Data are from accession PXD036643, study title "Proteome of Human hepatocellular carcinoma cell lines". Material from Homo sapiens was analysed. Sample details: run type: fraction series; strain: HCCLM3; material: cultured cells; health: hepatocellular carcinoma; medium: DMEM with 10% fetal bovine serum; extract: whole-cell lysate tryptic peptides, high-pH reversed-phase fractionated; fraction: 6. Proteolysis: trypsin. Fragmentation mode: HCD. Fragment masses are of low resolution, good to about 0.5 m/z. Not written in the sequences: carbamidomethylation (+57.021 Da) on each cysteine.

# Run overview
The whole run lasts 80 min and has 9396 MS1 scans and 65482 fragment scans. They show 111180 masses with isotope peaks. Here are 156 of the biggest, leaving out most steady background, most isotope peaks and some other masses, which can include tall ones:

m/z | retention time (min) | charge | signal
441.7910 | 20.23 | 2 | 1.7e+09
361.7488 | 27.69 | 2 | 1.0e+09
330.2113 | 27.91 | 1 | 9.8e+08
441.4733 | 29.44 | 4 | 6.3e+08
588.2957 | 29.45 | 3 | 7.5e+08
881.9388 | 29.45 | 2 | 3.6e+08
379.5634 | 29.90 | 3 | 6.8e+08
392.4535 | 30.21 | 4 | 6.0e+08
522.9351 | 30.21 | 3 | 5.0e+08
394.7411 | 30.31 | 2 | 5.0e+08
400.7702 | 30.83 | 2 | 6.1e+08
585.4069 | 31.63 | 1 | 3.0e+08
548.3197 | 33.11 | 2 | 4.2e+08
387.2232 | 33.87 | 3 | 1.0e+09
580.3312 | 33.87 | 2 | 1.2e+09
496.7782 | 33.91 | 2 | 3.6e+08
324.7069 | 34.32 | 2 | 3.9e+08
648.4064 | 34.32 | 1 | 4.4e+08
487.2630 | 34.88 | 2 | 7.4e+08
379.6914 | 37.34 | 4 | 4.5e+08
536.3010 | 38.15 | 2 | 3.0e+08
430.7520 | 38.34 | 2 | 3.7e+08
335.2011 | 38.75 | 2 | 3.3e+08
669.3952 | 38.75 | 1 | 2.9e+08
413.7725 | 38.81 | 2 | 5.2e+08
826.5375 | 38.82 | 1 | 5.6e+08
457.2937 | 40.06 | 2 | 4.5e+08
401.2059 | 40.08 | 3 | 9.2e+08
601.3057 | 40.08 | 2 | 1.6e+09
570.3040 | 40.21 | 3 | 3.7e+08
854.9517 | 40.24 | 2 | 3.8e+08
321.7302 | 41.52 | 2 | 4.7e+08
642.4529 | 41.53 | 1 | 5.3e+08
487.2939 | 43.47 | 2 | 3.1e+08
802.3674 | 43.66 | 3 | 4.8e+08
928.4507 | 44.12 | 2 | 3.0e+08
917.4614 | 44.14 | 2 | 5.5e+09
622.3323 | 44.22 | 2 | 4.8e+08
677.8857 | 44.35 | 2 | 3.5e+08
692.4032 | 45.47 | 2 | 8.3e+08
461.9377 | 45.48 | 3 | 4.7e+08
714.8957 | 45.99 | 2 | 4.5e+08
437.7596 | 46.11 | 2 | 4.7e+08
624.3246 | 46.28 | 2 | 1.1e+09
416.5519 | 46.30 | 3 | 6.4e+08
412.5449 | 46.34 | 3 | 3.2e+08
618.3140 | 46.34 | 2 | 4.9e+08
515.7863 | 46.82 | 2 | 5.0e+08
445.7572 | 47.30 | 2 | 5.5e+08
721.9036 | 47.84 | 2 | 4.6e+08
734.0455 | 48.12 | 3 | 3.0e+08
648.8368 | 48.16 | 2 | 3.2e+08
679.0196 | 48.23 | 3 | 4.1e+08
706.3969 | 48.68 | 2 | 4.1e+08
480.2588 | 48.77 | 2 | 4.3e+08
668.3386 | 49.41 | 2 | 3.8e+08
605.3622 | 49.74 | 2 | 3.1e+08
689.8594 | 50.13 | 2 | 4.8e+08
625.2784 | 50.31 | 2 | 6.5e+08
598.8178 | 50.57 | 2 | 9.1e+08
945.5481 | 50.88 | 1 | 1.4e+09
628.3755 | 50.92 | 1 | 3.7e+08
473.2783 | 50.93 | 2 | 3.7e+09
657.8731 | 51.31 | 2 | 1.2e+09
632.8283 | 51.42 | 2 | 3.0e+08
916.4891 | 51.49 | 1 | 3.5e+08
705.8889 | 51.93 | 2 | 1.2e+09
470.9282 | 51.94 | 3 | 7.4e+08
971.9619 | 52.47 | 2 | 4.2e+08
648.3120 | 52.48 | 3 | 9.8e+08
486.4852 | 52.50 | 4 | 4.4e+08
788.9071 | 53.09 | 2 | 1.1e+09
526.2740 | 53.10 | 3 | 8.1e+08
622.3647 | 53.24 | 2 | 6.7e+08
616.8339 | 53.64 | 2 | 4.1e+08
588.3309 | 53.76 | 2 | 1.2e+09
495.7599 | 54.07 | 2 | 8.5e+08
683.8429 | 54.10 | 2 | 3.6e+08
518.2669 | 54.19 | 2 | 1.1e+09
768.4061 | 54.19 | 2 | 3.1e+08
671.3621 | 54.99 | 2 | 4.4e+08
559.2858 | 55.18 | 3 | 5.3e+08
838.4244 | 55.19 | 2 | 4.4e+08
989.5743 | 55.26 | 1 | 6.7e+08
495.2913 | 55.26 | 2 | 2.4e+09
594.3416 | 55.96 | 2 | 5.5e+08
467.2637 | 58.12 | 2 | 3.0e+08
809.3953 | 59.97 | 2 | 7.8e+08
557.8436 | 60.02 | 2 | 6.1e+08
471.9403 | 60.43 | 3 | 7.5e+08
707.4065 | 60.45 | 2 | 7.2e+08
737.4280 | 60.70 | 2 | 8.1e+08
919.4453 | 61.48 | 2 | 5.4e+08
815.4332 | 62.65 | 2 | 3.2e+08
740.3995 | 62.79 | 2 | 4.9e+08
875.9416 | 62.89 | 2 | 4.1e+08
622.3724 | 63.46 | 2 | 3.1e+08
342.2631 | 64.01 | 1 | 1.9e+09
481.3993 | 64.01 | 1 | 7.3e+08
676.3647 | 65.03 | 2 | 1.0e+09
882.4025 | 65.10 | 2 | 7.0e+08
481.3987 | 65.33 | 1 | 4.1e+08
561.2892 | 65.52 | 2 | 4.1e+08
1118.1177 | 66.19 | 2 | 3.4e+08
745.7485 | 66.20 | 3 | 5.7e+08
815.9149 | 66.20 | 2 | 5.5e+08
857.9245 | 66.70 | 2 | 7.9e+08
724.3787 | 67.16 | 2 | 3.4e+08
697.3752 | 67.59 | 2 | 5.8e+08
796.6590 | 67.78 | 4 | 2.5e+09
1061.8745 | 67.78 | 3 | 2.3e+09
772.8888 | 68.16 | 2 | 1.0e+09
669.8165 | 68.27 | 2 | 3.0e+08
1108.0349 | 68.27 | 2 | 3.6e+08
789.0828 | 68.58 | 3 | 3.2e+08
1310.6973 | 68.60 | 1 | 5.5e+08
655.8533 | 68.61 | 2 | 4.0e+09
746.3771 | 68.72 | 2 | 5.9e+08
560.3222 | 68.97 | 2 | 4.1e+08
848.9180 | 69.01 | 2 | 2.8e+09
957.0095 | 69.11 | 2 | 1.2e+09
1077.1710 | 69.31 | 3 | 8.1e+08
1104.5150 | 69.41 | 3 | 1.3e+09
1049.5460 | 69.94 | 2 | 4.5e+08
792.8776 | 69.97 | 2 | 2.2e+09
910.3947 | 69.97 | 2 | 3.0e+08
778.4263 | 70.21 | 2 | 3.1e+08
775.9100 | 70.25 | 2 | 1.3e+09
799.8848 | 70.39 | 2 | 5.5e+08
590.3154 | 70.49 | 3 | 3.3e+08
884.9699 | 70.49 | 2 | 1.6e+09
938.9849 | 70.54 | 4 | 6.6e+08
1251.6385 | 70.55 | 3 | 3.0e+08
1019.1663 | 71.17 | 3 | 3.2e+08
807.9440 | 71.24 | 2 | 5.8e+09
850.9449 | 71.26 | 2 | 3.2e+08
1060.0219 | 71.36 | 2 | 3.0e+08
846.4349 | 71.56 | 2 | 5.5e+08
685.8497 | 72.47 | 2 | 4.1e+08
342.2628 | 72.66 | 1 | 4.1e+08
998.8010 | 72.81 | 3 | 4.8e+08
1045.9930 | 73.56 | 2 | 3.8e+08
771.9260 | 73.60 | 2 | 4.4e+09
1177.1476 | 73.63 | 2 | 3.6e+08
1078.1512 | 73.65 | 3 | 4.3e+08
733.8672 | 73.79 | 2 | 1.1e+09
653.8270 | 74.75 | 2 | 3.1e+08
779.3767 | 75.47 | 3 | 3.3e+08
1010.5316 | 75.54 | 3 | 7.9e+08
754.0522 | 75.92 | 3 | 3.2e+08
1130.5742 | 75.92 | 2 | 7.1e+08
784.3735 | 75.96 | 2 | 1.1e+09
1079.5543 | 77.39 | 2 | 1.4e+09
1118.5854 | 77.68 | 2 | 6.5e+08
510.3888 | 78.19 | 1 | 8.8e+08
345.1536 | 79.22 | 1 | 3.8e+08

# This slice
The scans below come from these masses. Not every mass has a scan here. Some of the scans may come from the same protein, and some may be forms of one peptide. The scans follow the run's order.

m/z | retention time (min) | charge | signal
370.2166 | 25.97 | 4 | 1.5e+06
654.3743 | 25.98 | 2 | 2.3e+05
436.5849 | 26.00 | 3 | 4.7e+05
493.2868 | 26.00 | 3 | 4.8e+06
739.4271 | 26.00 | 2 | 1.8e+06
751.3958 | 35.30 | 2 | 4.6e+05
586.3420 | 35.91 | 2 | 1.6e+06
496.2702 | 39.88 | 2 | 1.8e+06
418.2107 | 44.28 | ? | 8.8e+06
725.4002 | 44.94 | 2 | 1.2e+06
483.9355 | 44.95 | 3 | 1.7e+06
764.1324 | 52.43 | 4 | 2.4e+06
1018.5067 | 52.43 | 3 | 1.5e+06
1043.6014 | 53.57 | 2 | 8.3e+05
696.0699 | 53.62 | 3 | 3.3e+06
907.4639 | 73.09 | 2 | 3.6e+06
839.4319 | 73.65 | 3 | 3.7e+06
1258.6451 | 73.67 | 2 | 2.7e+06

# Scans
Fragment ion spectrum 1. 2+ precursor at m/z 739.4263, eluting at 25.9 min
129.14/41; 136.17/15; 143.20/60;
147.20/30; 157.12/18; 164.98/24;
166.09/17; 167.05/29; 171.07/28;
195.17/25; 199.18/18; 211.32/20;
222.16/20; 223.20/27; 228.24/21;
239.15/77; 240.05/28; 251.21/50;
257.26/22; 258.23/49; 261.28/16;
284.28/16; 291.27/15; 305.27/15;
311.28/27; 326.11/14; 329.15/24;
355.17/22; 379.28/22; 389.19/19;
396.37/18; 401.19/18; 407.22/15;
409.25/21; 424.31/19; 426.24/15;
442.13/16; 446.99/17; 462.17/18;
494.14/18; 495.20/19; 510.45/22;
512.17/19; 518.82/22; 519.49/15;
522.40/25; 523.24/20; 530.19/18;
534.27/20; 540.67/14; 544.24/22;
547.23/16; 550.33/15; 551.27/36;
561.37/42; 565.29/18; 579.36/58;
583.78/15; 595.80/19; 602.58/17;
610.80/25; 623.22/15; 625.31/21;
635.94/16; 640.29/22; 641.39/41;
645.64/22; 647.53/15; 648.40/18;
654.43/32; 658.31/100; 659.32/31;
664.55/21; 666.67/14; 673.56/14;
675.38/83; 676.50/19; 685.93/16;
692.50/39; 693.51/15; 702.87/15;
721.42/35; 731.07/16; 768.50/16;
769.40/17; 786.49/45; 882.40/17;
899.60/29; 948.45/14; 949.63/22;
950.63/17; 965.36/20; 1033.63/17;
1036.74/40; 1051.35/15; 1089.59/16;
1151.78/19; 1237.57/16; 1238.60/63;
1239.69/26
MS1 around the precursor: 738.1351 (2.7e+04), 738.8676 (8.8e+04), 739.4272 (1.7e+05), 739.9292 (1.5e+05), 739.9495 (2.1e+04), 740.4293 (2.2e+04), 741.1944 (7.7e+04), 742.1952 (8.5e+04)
Interpretation: GIGTLHLKPTANQK, 0.99
Identified fragments:
- y1 +K, 147.20
- y3 +NQ, 389.19
- y5 +TA, 561.37
- y6 +P, 658.31
- y7 +K, 786.49
- y8 +L, 899.60
- y9 +H, 1036.74
- y9^2, 518.82
- y12^2 +GTL, 654.43
- b2 +GI, 171.07
- b3 +G, 228.24
- b4 +T, 329.15
- b6 +LH, 579.36
- b7 +L, 692.50
- y1-H2O, 129.14
- y2-H2O, 257.26
- y2-NH3, 258.23
- y6-NH3, 641.39
- y7-H2O, 768.50
- b4-H2O, 311.28
- b5-H2O, 424.31
- a2, 143.20
- y6 iso1, 659.32
- b7 iso1, 693.51

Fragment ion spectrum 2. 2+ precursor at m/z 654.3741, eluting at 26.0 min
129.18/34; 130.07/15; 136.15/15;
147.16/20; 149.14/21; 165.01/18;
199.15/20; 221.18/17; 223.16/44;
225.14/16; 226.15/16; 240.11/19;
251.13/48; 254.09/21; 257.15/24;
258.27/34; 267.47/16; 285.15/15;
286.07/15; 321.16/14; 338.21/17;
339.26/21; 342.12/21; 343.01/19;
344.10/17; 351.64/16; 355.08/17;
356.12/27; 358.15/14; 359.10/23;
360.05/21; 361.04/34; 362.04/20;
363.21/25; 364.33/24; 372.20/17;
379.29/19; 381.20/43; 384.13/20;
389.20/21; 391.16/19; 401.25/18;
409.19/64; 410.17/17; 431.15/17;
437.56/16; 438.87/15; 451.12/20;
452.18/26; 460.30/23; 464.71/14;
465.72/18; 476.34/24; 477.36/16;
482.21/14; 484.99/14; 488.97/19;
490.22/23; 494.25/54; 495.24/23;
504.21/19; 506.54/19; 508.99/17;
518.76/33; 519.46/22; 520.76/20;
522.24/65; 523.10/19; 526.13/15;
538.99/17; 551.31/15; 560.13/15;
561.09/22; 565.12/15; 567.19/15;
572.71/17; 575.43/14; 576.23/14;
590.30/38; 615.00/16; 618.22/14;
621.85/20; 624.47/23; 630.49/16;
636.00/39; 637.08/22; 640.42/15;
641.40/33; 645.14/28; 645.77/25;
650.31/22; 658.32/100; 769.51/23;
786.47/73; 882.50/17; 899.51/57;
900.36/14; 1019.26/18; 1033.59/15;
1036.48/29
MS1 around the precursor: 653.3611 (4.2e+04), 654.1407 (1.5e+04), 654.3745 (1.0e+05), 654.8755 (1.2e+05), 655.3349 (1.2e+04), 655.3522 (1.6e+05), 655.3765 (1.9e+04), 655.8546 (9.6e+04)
Relative to scan 1, the neutral mass is about 170.10 Da lighter. The two peak together, so the shorter may have broken off the longer in the ion source. Shared peaks include that scan's y1, y3, y6, y7, y8, y9 and y9^2. Shifted by that mass: scan 1's b6 to 409.19 (b4 here), b7 to 522.24 (b5 here).
Interpretation: GTLHLKPTANQK, 0.99
Identified fragments:
- y1 +K, 147.16
- y3 +NQ, 389.20
- y4 +A, 460.30
- y6 +PT, 658.32
- y7 +K, 786.47
- y8 +L, 899.51
- y9 +H, 1036.48
- y9^2, 518.76
- y10^2 +L, 575.43
- b4, 409.19
- b5 +L, 522.24
- b6 +K, 650.31
- b10, 1033.59
- y2-H2O, 257.15
- y3-NH3, 372.20
- y8-NH3, 882.50
- b3-H2O, 254.09
- b4-H2O, 391.16
- b5-H2O, 504.21
- a4, 381.20
- a5, 494.25
- b4 iso1, 410.17
- b5 iso1, 523.10
- y8 iso1, 900.36

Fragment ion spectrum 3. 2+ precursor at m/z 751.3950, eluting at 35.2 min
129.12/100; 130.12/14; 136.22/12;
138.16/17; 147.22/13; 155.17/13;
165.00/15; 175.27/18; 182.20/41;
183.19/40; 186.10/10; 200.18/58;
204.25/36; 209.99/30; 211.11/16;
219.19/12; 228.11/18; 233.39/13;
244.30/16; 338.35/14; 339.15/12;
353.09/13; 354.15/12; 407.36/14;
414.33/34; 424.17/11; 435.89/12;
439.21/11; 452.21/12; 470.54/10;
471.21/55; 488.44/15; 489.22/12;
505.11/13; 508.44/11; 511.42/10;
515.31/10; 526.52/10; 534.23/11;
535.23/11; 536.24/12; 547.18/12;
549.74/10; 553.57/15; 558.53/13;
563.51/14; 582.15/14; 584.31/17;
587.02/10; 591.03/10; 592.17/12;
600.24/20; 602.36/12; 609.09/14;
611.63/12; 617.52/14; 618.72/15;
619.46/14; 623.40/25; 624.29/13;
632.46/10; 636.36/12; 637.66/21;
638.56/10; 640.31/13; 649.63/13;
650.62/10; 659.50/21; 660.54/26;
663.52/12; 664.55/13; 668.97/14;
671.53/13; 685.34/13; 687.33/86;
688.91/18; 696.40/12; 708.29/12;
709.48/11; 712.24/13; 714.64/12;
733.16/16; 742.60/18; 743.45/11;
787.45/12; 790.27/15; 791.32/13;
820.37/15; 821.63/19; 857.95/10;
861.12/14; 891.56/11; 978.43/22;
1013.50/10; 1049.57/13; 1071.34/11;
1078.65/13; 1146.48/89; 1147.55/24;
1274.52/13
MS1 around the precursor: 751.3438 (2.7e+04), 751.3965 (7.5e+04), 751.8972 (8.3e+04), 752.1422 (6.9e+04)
Interpretation: QVKPASTMGMGPLGK, 0.99
Identified fragments:
- y1 +K, 147.22
- y2 +G, 204.25
- y4 +PL, 414.33
- y5 +G, 471.21
- y6 +M, 602.36
- y7 +G, 659.50
- y8 +M, 790.27
- y9 +T, 891.56
- y10 +S, 978.43
- y11 +A, 1049.57
- y12 +P, 1146.48
- y13 +K, 1274.52
- y14^2 +V, 687.33
- b2 +QV, 228.11
- b7, 712.24
- y1-H2O, 129.12
- y2-H2O, 186.10
- b2-H2O, 209.99
- b10-H2O, 1013.50
- a2, 200.18
- precursor-H2O^2, 742.60
- y12 iso1, 1147.55

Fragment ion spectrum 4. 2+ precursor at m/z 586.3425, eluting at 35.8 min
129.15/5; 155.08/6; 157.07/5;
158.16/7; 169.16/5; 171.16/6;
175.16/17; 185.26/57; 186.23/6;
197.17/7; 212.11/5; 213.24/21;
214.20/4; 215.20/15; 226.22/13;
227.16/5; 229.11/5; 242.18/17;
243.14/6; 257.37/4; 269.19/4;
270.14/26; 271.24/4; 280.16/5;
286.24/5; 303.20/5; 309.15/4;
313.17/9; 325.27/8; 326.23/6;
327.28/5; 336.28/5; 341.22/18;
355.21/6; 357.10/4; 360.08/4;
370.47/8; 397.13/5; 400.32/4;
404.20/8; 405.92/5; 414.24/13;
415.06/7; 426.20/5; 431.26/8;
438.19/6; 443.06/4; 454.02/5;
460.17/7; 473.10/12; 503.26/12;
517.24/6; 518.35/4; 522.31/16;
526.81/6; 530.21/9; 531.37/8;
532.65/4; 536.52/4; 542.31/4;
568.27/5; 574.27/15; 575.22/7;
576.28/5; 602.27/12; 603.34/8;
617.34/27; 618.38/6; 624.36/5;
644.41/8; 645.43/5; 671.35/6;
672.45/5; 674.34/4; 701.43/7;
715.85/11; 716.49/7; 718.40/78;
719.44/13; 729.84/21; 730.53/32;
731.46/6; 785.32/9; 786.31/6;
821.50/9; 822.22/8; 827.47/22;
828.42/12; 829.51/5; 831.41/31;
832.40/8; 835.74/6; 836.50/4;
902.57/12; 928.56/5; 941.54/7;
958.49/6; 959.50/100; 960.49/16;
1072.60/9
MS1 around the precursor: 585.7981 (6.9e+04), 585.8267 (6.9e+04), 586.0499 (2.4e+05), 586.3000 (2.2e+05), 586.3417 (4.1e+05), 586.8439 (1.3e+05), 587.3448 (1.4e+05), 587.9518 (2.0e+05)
Interpretation: VLGAITSVQQR, 0.99
Identified fragments:
- y1 +R, 175.16
- y2 +Q, 303.20
- y3 +Q, 431.26
- y4 +V, 530.21
- y5 +S, 617.34
- y6 +T, 718.40
- y7 +I, 831.41
- y8 +A, 902.57
- y9 +G, 959.50
- y10 +L, 1072.60
- b2 +VL, 213.24
- b3 +G, 270.14
- b4 +A, 341.22
- y1-H2O, 157.07
- y3-NH3, 414.24
- y9-H2O, 941.54
- b7-H2O, 624.36
- a2, 185.26
- a3, 242.18
- a4, 313.17
- y5 iso1, 618.38
- y6 iso1, 719.44
- y7 iso1, 832.40
- y9 iso1, 960.49

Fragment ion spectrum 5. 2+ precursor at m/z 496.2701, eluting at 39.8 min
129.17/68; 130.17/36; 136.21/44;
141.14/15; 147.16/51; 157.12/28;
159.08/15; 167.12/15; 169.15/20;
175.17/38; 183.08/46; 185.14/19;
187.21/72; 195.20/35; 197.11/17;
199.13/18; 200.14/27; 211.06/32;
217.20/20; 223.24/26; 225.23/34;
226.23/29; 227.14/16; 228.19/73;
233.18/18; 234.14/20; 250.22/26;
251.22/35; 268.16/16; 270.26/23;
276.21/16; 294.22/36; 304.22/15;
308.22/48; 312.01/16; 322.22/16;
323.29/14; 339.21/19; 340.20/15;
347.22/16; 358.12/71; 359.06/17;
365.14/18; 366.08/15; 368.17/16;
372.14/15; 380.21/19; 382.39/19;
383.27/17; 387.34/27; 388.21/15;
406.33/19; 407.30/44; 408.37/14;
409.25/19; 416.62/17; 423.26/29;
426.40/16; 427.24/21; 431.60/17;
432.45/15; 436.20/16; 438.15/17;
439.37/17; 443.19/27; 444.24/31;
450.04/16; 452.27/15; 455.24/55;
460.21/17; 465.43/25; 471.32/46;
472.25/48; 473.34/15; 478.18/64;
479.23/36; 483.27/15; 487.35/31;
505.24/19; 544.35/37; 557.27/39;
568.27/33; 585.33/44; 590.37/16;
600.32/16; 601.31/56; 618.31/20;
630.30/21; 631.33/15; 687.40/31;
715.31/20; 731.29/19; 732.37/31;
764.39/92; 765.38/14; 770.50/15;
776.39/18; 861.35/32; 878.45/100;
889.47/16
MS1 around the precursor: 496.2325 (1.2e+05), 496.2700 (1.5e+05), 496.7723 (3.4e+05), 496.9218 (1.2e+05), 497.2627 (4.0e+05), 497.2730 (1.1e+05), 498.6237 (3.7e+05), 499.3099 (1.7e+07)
Interpretation: INYGHLFK, 0.99
Identified fragments:
- y1 +K, 147.16
- y2 +F, 294.22
- y3 +L, 407.30
- y4 +H, 544.35
- y5 +G, 601.31
- y6 +Y, 764.39
- y7 +N, 878.45
- b2 +IN, 228.19
- b5 +YGH, 585.33
- y1-H2O, 129.17
- y2-H2O, 276.21
- a2, 200.14
- precursor-H2O^2, 487.35
- imm Y, 136.21
- y3 iso1, 408.37
- y6 iso1, 765.38

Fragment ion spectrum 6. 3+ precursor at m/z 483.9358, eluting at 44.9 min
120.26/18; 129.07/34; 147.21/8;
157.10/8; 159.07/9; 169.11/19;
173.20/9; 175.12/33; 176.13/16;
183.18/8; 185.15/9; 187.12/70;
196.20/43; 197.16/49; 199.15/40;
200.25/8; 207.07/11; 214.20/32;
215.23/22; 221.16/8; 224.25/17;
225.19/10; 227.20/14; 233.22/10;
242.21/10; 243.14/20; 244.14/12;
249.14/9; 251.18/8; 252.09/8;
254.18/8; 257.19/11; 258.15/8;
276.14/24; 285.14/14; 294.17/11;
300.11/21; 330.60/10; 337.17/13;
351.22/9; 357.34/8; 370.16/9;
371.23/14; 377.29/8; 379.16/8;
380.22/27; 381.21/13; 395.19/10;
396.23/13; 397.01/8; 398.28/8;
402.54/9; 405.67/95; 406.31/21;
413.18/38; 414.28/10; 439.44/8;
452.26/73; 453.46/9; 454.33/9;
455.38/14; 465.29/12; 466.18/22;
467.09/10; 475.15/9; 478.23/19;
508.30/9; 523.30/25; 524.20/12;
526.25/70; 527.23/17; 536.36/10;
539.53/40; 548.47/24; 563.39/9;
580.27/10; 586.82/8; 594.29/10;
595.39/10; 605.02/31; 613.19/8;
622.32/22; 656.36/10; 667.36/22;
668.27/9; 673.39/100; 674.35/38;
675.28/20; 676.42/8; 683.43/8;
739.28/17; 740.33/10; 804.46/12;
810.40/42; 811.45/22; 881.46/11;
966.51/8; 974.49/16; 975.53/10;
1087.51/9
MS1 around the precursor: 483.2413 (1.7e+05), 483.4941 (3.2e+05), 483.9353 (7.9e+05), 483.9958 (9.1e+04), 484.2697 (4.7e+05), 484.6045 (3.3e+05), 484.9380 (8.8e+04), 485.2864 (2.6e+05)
Interpretation: QILEGVHFLHTR, 0.99
Identified fragments:
- y1 +R, 175.12
- y2 +T, 276.14
- y3 +H, 413.18
- y4 +L, 526.25
- y5 +F, 673.39
- y6 +H, 810.40
- y6^2, 405.67
- y7^2 +V, 455.38
- y8 +G, 966.51
- y9^2 +E, 548.47
- y10^2 +L, 605.02
- b2 +QI, 242.21
- y1-H2O, 157.10
- y3-H2O, 395.19
- y4-H2O, 508.30
- y5-NH3, 656.36
- b5-H2O, 523.30
- b6-H2O, 622.32
- a2, 214.20
- b3-H2O or y5^2, 337.17
- precursor-H2O^3, 478.23
- y3 iso1, 414.28
- y4 iso1, 527.23
- y5 iso1, 674.35
- y6 iso1, 811.45

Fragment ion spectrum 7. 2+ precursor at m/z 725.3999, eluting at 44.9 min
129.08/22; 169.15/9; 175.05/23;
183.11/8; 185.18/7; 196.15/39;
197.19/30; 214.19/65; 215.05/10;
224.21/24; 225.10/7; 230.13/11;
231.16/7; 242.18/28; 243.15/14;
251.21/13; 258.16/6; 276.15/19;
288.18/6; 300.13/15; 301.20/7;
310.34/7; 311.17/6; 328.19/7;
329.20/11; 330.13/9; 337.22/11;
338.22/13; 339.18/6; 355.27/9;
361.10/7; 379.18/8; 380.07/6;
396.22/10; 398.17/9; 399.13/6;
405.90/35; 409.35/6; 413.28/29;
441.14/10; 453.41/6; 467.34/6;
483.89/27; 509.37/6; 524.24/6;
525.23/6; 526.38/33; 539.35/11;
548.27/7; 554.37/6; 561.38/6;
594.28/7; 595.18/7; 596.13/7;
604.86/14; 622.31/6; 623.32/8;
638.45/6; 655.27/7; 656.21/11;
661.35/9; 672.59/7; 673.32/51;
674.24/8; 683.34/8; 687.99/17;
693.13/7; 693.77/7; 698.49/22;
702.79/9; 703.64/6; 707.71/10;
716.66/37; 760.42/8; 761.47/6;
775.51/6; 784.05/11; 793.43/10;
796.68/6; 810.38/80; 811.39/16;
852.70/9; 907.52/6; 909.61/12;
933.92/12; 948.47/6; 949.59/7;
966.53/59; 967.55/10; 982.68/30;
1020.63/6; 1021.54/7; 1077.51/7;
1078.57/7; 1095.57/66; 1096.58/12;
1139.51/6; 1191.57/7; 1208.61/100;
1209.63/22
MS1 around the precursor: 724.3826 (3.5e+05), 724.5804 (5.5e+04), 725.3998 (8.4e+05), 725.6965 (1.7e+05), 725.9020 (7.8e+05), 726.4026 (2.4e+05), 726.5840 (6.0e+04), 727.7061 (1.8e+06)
Same neutral mass as scan 6, at another charge and at about the same time. Recurring here: scan 6's y3, y4, y5, y6, y6^2, y8, y9^2 and y10^2.
Interpretation: QILEGVHFLHTR, 0.99
Identified fragments:
- y1 +R, 175.05
- y2 +T, 276.15
- y3 +H, 413.28
- y4 +L, 526.38
- y5 +F, 673.32
- y6 +H, 810.38
- y6^2, 405.90
- y7 +V, 909.61
- y8 +G, 966.53
- y8^2, 483.89
- y9 +E, 1095.57
- y9^2, 548.27
- y10 +L, 1208.61
- y10^2, 604.86
- y11^2 +I, 661.35
- b2 +QI, 242.18
- b3 +L, 355.27
- y2-H2O, 258.16
- y3-NH3, 396.22
- y4-NH3, 509.37
- y5-H2O, 655.27
- y6-NH3, 793.43
- y8-H2O, 948.47
- y9-H2O, 1077.51
- y10-NH3, 1191.57
- b2-H2O, 224.21
- b3-H2O, 337.22
- b3-NH3, 338.22
- b4-NH3, 467.34
- b5-NH3, 524.24
- b6-H2O, 622.31
- b6-NH3, 623.32
- b7-NH3, 760.42
- b8-NH3, 907.52
- b9-NH3, 1020.63
- a2, 214.19
- precursor-H2O^2, 716.66
- y5 iso1, 674.24
- y6 iso1, 811.39
- y8 iso1, 967.55
- y9 iso1, 1096.58
- y10 iso1, 1209.63

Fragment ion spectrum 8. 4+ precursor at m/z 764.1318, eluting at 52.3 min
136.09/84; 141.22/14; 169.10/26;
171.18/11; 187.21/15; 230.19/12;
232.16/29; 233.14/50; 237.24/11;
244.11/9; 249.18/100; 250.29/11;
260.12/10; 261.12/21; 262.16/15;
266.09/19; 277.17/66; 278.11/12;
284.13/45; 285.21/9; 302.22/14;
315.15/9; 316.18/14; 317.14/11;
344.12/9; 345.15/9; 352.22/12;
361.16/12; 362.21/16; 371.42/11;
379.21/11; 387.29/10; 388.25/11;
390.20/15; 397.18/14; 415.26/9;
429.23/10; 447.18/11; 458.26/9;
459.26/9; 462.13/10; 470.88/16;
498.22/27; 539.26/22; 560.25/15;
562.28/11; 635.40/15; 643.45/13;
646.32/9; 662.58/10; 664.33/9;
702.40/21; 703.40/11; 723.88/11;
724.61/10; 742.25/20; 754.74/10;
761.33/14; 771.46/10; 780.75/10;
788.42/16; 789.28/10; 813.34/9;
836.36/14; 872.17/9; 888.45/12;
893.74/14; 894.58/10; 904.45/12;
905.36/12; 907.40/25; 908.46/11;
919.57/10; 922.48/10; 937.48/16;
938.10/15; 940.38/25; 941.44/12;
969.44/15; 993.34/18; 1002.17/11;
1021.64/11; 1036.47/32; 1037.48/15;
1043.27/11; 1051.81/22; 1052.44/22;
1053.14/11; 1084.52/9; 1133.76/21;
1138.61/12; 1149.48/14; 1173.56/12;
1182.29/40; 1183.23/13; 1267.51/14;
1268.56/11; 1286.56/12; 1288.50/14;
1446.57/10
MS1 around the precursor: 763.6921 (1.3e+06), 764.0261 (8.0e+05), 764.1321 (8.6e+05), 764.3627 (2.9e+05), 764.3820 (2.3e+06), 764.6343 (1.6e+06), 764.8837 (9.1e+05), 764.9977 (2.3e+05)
Interpretation: IYISTLPYTQSVQICHIEGSQHHVDK, 0.99
Identified fragments:
- y3 +VDK, 361.16
- y4 +H, 498.22
- y5 +H, 635.40
- y8 +GSQ, 907.40
- y9 +E, 1036.47
- y10 +I, 1149.48
- y11 +H, 1286.56
- y12 +C, 1446.57
- y16^2, 937.48
- y19^2 +YTQ, 1133.76
- y20^2 +P, 1182.29
- b2 +IY, 277.17
- b3 +I, 390.20
- b7, 788.42
- y2-H2O, 244.11
- y3-NH3, 344.12
- b4-H2O, 459.26
- b5-H2O, 560.25
- a2, 249.18
- a3, 362.21
- b9 or y18^2, 1052.44
- imm Y, 136.09
- b7 iso1, 789.28
- y8 iso1, 908.46
- y9 iso1, 1037.48

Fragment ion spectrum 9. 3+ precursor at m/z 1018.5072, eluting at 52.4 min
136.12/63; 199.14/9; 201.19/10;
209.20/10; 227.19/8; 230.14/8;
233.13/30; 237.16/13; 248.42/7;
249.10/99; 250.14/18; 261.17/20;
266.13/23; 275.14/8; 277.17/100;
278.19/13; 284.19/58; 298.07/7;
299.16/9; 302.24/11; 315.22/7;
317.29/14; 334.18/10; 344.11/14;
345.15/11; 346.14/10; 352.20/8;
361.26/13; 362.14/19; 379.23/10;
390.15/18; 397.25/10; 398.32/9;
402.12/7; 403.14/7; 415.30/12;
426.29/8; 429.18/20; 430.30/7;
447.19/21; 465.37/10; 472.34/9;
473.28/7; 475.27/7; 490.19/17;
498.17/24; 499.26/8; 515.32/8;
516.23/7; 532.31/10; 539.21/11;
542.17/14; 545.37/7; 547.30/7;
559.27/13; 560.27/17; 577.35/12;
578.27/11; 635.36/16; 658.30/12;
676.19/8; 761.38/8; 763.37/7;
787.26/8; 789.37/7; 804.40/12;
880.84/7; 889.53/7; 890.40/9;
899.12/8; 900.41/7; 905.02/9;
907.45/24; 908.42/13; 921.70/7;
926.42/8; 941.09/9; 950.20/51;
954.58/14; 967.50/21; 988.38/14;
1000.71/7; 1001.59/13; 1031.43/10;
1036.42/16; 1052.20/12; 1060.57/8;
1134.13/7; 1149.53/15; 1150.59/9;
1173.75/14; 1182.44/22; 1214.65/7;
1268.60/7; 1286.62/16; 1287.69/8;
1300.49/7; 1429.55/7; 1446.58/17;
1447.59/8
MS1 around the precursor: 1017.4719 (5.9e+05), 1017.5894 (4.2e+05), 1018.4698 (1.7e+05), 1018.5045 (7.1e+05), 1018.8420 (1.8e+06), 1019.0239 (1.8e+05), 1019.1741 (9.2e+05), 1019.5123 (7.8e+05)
The same neutral mass as scan 8, at another charge and at about the same time. Recurring here: scan 8's y3, y4, y5, y8, y9, y10, y11 and y12.
Interpretation: IYISTLPYTQSVQICHIEGSQHHVDK, 0.99
Identified fragments:
- y3 +VDK, 361.26
- y4 +H, 498.17
- y5 +H, 635.36
- y6 +Q, 763.37
- y8 +GS, 907.45
- y9 +E, 1036.42
- y10 +I, 1149.53
- y11 +H, 1286.62
- y12 +C, 1446.58
- y17^2, 1001.59
- y18^2 +T, 1052.20
- b2 +IY, 277.17
- b3 +I, 390.15
- b14^2, 804.40
- y3-NH3, 344.11
- y8-NH3, 890.40
- y11-H2O, 1268.60
- y12-NH3, 1429.55
- b5-H2O, 560.27
- a2, 249.10
- a3, 362.14
- imm Y, 136.12
- y4 iso1, 499.26
- y8 iso1, 908.42
- y10 iso1, 1150.59
- y11 iso1, 1287.69
- y12 iso1, 1447.59

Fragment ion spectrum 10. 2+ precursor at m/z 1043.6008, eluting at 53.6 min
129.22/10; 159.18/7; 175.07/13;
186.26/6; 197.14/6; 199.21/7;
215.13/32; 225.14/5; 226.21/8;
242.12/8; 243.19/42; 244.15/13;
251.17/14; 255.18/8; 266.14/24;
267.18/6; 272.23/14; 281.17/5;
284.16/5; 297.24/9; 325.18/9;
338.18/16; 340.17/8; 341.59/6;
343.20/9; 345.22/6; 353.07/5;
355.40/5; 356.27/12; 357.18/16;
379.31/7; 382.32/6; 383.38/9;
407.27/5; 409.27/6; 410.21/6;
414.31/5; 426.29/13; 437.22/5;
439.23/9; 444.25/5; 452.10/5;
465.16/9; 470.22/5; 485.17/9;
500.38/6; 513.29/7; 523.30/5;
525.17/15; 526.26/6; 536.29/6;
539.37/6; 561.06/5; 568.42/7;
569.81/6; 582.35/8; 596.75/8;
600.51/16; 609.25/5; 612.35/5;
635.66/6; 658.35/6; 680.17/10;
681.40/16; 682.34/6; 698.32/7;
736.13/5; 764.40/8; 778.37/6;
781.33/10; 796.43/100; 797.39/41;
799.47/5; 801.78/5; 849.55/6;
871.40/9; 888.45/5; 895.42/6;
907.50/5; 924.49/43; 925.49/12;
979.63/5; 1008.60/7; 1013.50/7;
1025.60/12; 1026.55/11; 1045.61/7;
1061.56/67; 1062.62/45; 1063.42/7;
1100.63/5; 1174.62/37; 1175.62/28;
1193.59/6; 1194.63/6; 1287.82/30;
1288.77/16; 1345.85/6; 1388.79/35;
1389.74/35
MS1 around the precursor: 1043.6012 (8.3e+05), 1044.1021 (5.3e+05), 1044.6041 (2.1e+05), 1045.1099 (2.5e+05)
Interpretation: ELLENVTLIHKPVSLQPR, 0.99
Identified fragments:
- y1 +R, 175.07
- y2 +P, 272.23
- y4 +LQ, 513.29
- y5 +S, 600.51
- y7 +PV, 796.43
- y8 +K, 924.49
- y9 +H, 1061.56
- y10 +I, 1174.62
- y11 +L, 1287.82
- y12 +T, 1388.79
- b2 +EL, 243.19
- b3 +L, 356.27
- b4 +E, 485.17
- b6 +NV, 698.32
- b7 +T, 799.47
- b9 +LI, 1025.60
- y2-NH3, 255.18
- y7-H2O, 778.37
- y8-NH3, 907.50
- b2-H2O, 225.14
- b3-H2O, 338.18
- b7-H2O, 781.33
- b8-NH3, 895.42
- b9-NH3, 1008.60
- a2, 215.13
- y6-H2O or b6-NH3, 681.40
- y7 iso1, 797.39
- y8 iso1, 925.49
- y9 iso1, 1062.62
- y10 iso1, 1175.62
- y11 iso1, 1288.77
- y12 iso1, 1389.74

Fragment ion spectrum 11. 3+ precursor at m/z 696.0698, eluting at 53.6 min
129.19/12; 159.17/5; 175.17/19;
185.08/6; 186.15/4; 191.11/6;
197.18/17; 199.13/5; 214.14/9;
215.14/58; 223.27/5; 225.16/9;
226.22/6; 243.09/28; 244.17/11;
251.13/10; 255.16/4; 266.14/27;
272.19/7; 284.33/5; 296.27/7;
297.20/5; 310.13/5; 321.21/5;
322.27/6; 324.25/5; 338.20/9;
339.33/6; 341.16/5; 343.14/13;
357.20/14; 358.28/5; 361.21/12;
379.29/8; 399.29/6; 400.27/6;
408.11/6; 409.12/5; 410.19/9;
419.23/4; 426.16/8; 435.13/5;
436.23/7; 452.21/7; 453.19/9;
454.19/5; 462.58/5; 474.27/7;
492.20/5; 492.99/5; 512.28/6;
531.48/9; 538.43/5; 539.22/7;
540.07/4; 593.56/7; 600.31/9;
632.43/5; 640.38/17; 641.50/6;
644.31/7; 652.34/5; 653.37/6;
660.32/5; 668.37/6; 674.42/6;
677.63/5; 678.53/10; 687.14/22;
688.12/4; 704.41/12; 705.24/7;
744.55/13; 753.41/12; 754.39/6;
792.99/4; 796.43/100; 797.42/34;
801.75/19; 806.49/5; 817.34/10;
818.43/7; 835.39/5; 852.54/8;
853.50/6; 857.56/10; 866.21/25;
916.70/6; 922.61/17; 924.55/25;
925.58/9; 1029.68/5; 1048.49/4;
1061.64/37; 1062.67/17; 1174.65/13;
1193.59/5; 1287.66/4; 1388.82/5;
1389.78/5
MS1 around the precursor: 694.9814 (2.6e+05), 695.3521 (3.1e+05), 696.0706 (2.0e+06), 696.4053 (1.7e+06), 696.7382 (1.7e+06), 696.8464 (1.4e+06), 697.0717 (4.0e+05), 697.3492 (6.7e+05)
The same neutral mass as scan 10, in a different charge state and at about the same time. The peaks in common include scan 10's y1, y2, y5, y7, y8, y9, y10 and y12.
Interpretation: ELLENVTLIHKPVSLQPR, 0.99
Identified fragments:
- y1 +R, 175.17
- y2 +P, 272.19
- y5 +SLQ, 600.31
- y7 +PV, 796.43
- y8 +K, 924.55
- y9 +H, 1061.64
- y9^2, 531.48
- y10 +I, 1174.65
- y11^2 +L, 644.31
- y12 +T, 1388.82
- y13^2 +V, 744.55
- y14^2 +N, 801.75
- y15^2 +E, 866.21
- y16^2 +L, 922.61
- b2 +EL, 243.09
- y2-NH3, 255.16
- b2-H2O, 225.16
- b3-H2O, 338.20
- a2, 215.14
- y7 iso1, 797.42
- y8 iso1, 925.58
- y9 iso1, 1062.67

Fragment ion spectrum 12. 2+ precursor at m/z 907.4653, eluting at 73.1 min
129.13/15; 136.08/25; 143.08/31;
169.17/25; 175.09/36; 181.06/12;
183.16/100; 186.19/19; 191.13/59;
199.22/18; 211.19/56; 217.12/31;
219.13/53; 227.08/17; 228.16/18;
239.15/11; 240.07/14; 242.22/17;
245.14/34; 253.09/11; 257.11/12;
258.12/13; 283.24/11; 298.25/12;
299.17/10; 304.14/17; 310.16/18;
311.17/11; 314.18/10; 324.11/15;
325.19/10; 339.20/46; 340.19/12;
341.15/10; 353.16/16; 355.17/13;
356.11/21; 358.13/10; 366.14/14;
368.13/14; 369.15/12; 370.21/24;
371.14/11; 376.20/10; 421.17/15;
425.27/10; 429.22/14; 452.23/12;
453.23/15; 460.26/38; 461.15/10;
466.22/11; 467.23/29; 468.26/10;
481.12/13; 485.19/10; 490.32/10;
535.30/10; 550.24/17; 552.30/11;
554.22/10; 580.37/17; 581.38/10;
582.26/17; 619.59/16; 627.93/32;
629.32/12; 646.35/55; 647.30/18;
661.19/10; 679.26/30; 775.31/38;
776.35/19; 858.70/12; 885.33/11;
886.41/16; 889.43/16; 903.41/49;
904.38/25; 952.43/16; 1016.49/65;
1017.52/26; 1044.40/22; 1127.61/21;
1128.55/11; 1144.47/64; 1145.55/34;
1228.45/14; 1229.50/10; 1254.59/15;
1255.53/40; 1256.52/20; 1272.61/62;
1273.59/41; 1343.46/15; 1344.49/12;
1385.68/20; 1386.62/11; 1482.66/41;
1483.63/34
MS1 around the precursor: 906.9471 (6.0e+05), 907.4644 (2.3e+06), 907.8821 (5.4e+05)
Interpretation: SMLPIQQLQEWGVER, 0.99
Identified fragments:
- y1 +R, 175.09
- y4 +GVE, 460.26
- y5 +W, 646.35
- y6 +E, 775.31
- y7 +Q, 903.41
- y7^2, 452.23
- y8 +L, 1016.49
- y9 +Q, 1144.47
- y10 +Q, 1272.61
- y11 +I, 1385.68
- y12 +P, 1482.66
- b2 +SM, 219.13
- b4 +LP, 429.22
- y5-NH3, 629.32
- y7-NH3, 886.41
- y10-H2O, 1254.59
- b3-H2O, 314.18
- a2, 191.13
- y2 or a3, 304.14
- y4 iso1, 461.15
- y5 iso1, 647.30
- y6 iso1, 776.35
- y7 iso1, 904.38
- y8 iso1, 1017.52
- y9 iso1, 1145.55
- y10 iso1, 1273.59
- y11 iso1, 1386.62
- y12 iso1, 1483.63

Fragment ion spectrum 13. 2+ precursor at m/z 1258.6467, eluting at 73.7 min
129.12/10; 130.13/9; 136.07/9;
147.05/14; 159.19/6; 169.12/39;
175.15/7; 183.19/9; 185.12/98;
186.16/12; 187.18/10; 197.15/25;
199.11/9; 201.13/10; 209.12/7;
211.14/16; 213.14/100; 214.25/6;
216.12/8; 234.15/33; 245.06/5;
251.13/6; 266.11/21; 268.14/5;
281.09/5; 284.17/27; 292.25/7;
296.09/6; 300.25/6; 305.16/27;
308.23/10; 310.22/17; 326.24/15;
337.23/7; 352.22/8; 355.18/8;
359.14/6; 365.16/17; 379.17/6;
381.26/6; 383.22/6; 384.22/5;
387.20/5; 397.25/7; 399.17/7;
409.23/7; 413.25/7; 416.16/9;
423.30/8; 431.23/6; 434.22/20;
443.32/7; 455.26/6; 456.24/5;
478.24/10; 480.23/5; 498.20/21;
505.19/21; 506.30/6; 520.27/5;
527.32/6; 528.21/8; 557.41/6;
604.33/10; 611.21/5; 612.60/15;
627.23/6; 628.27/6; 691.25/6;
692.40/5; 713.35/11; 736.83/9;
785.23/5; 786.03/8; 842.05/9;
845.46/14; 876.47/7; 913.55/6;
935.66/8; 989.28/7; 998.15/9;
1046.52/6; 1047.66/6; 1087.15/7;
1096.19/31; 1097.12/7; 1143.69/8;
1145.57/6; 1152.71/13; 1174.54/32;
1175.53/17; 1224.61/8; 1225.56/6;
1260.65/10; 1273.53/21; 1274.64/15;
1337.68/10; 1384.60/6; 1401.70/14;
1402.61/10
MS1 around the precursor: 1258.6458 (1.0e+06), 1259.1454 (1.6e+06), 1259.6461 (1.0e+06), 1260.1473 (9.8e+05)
Interpretation: VILPVSVDEYQVGQLYSVAEASK and a sodium ion in place of a proton (+21.982 Da), position not fixed by the fragments, 0.90
Identified fragments:
- y1 +K, 147.05
- y2 +S, 234.15
- y3 +A, 305.16
- y5 +AE[Cation:Na], 527.32
- y7 +SV, 713.35
- y8 +Y, 876.47
- y11 +GQL, 1174.54
- y12 +V, 1273.53
- y13 +Q, 1401.70
- y18^2, 998.15
- y20^2 +PV, 1096.19
- y21^2 +L, 1152.71
- b2 +VI, 213.14
- b3 +L, 326.24
- b4 +P, 423.30
- y1-H2O, 129.12
- y2-H2O, 216.12
- y13-NH3, 1384.60
- y21-H2O^2, 1143.69
- b3-H2O, 308.23
- a2, 185.12
- imm Y, 136.07
- y11 iso1, 1175.53
- y12 iso1, 1274.64
- y13 iso1, 1402.61

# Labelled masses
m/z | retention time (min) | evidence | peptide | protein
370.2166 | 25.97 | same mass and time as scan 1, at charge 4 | GIGTLHLKPTANQK | NUP50
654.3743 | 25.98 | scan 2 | GTLHLKPTANQK | NUP50
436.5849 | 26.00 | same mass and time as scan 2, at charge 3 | GTLHLKPTANQK | NUP50
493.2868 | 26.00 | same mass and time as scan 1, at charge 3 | GIGTLHLKPTANQK | NUP50
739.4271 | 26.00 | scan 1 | GIGTLHLKPTANQK | NUP50
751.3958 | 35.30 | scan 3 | QVKPASTMGMGPLGK | TCOF1
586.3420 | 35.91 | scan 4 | VLGAITSVQQR | ETF1
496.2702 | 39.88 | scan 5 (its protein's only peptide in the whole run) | INYGHLFK | RMDN2 (rests on one peptide)
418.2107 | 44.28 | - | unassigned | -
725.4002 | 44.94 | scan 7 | QILEGVHFLHTR | STK17A
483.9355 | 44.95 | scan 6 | QILEGVHFLHTR | STK17A
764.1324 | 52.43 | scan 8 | IYISTLPYTQSVQICHIEGSQHHVDK | AKAP1
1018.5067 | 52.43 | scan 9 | IYISTLPYTQSVQICHIEGSQHHVDK | AKAP1
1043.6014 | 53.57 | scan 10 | ELLENVTLIHKPVSLQPR | USP10
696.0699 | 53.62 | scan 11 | ELLENVTLIHKPVSLQPR | USP10
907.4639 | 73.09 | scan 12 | SMLPIQQLQEWGVER | SHPK
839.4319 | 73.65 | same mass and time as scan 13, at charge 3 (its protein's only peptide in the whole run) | VILPVSVDEYQVGQLYSVAEASK with a sodium ion in place of a proton (+21.982 Da); the site is not settled | PITPNA (rests on one peptide)
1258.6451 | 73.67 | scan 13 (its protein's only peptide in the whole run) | VILPVSVDEYQVGQLYSVAEASK plus a sodium ion in place of a proton (+21.982 Da), site not determined | PITPNA (rests on one peptide)

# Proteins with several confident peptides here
- Scans 1 and 2: 2 peptides of Nuclear pore complex protein Nup50 (NUP50, Q9UKX7). These scans cover residues 377-390 of its 468 residues.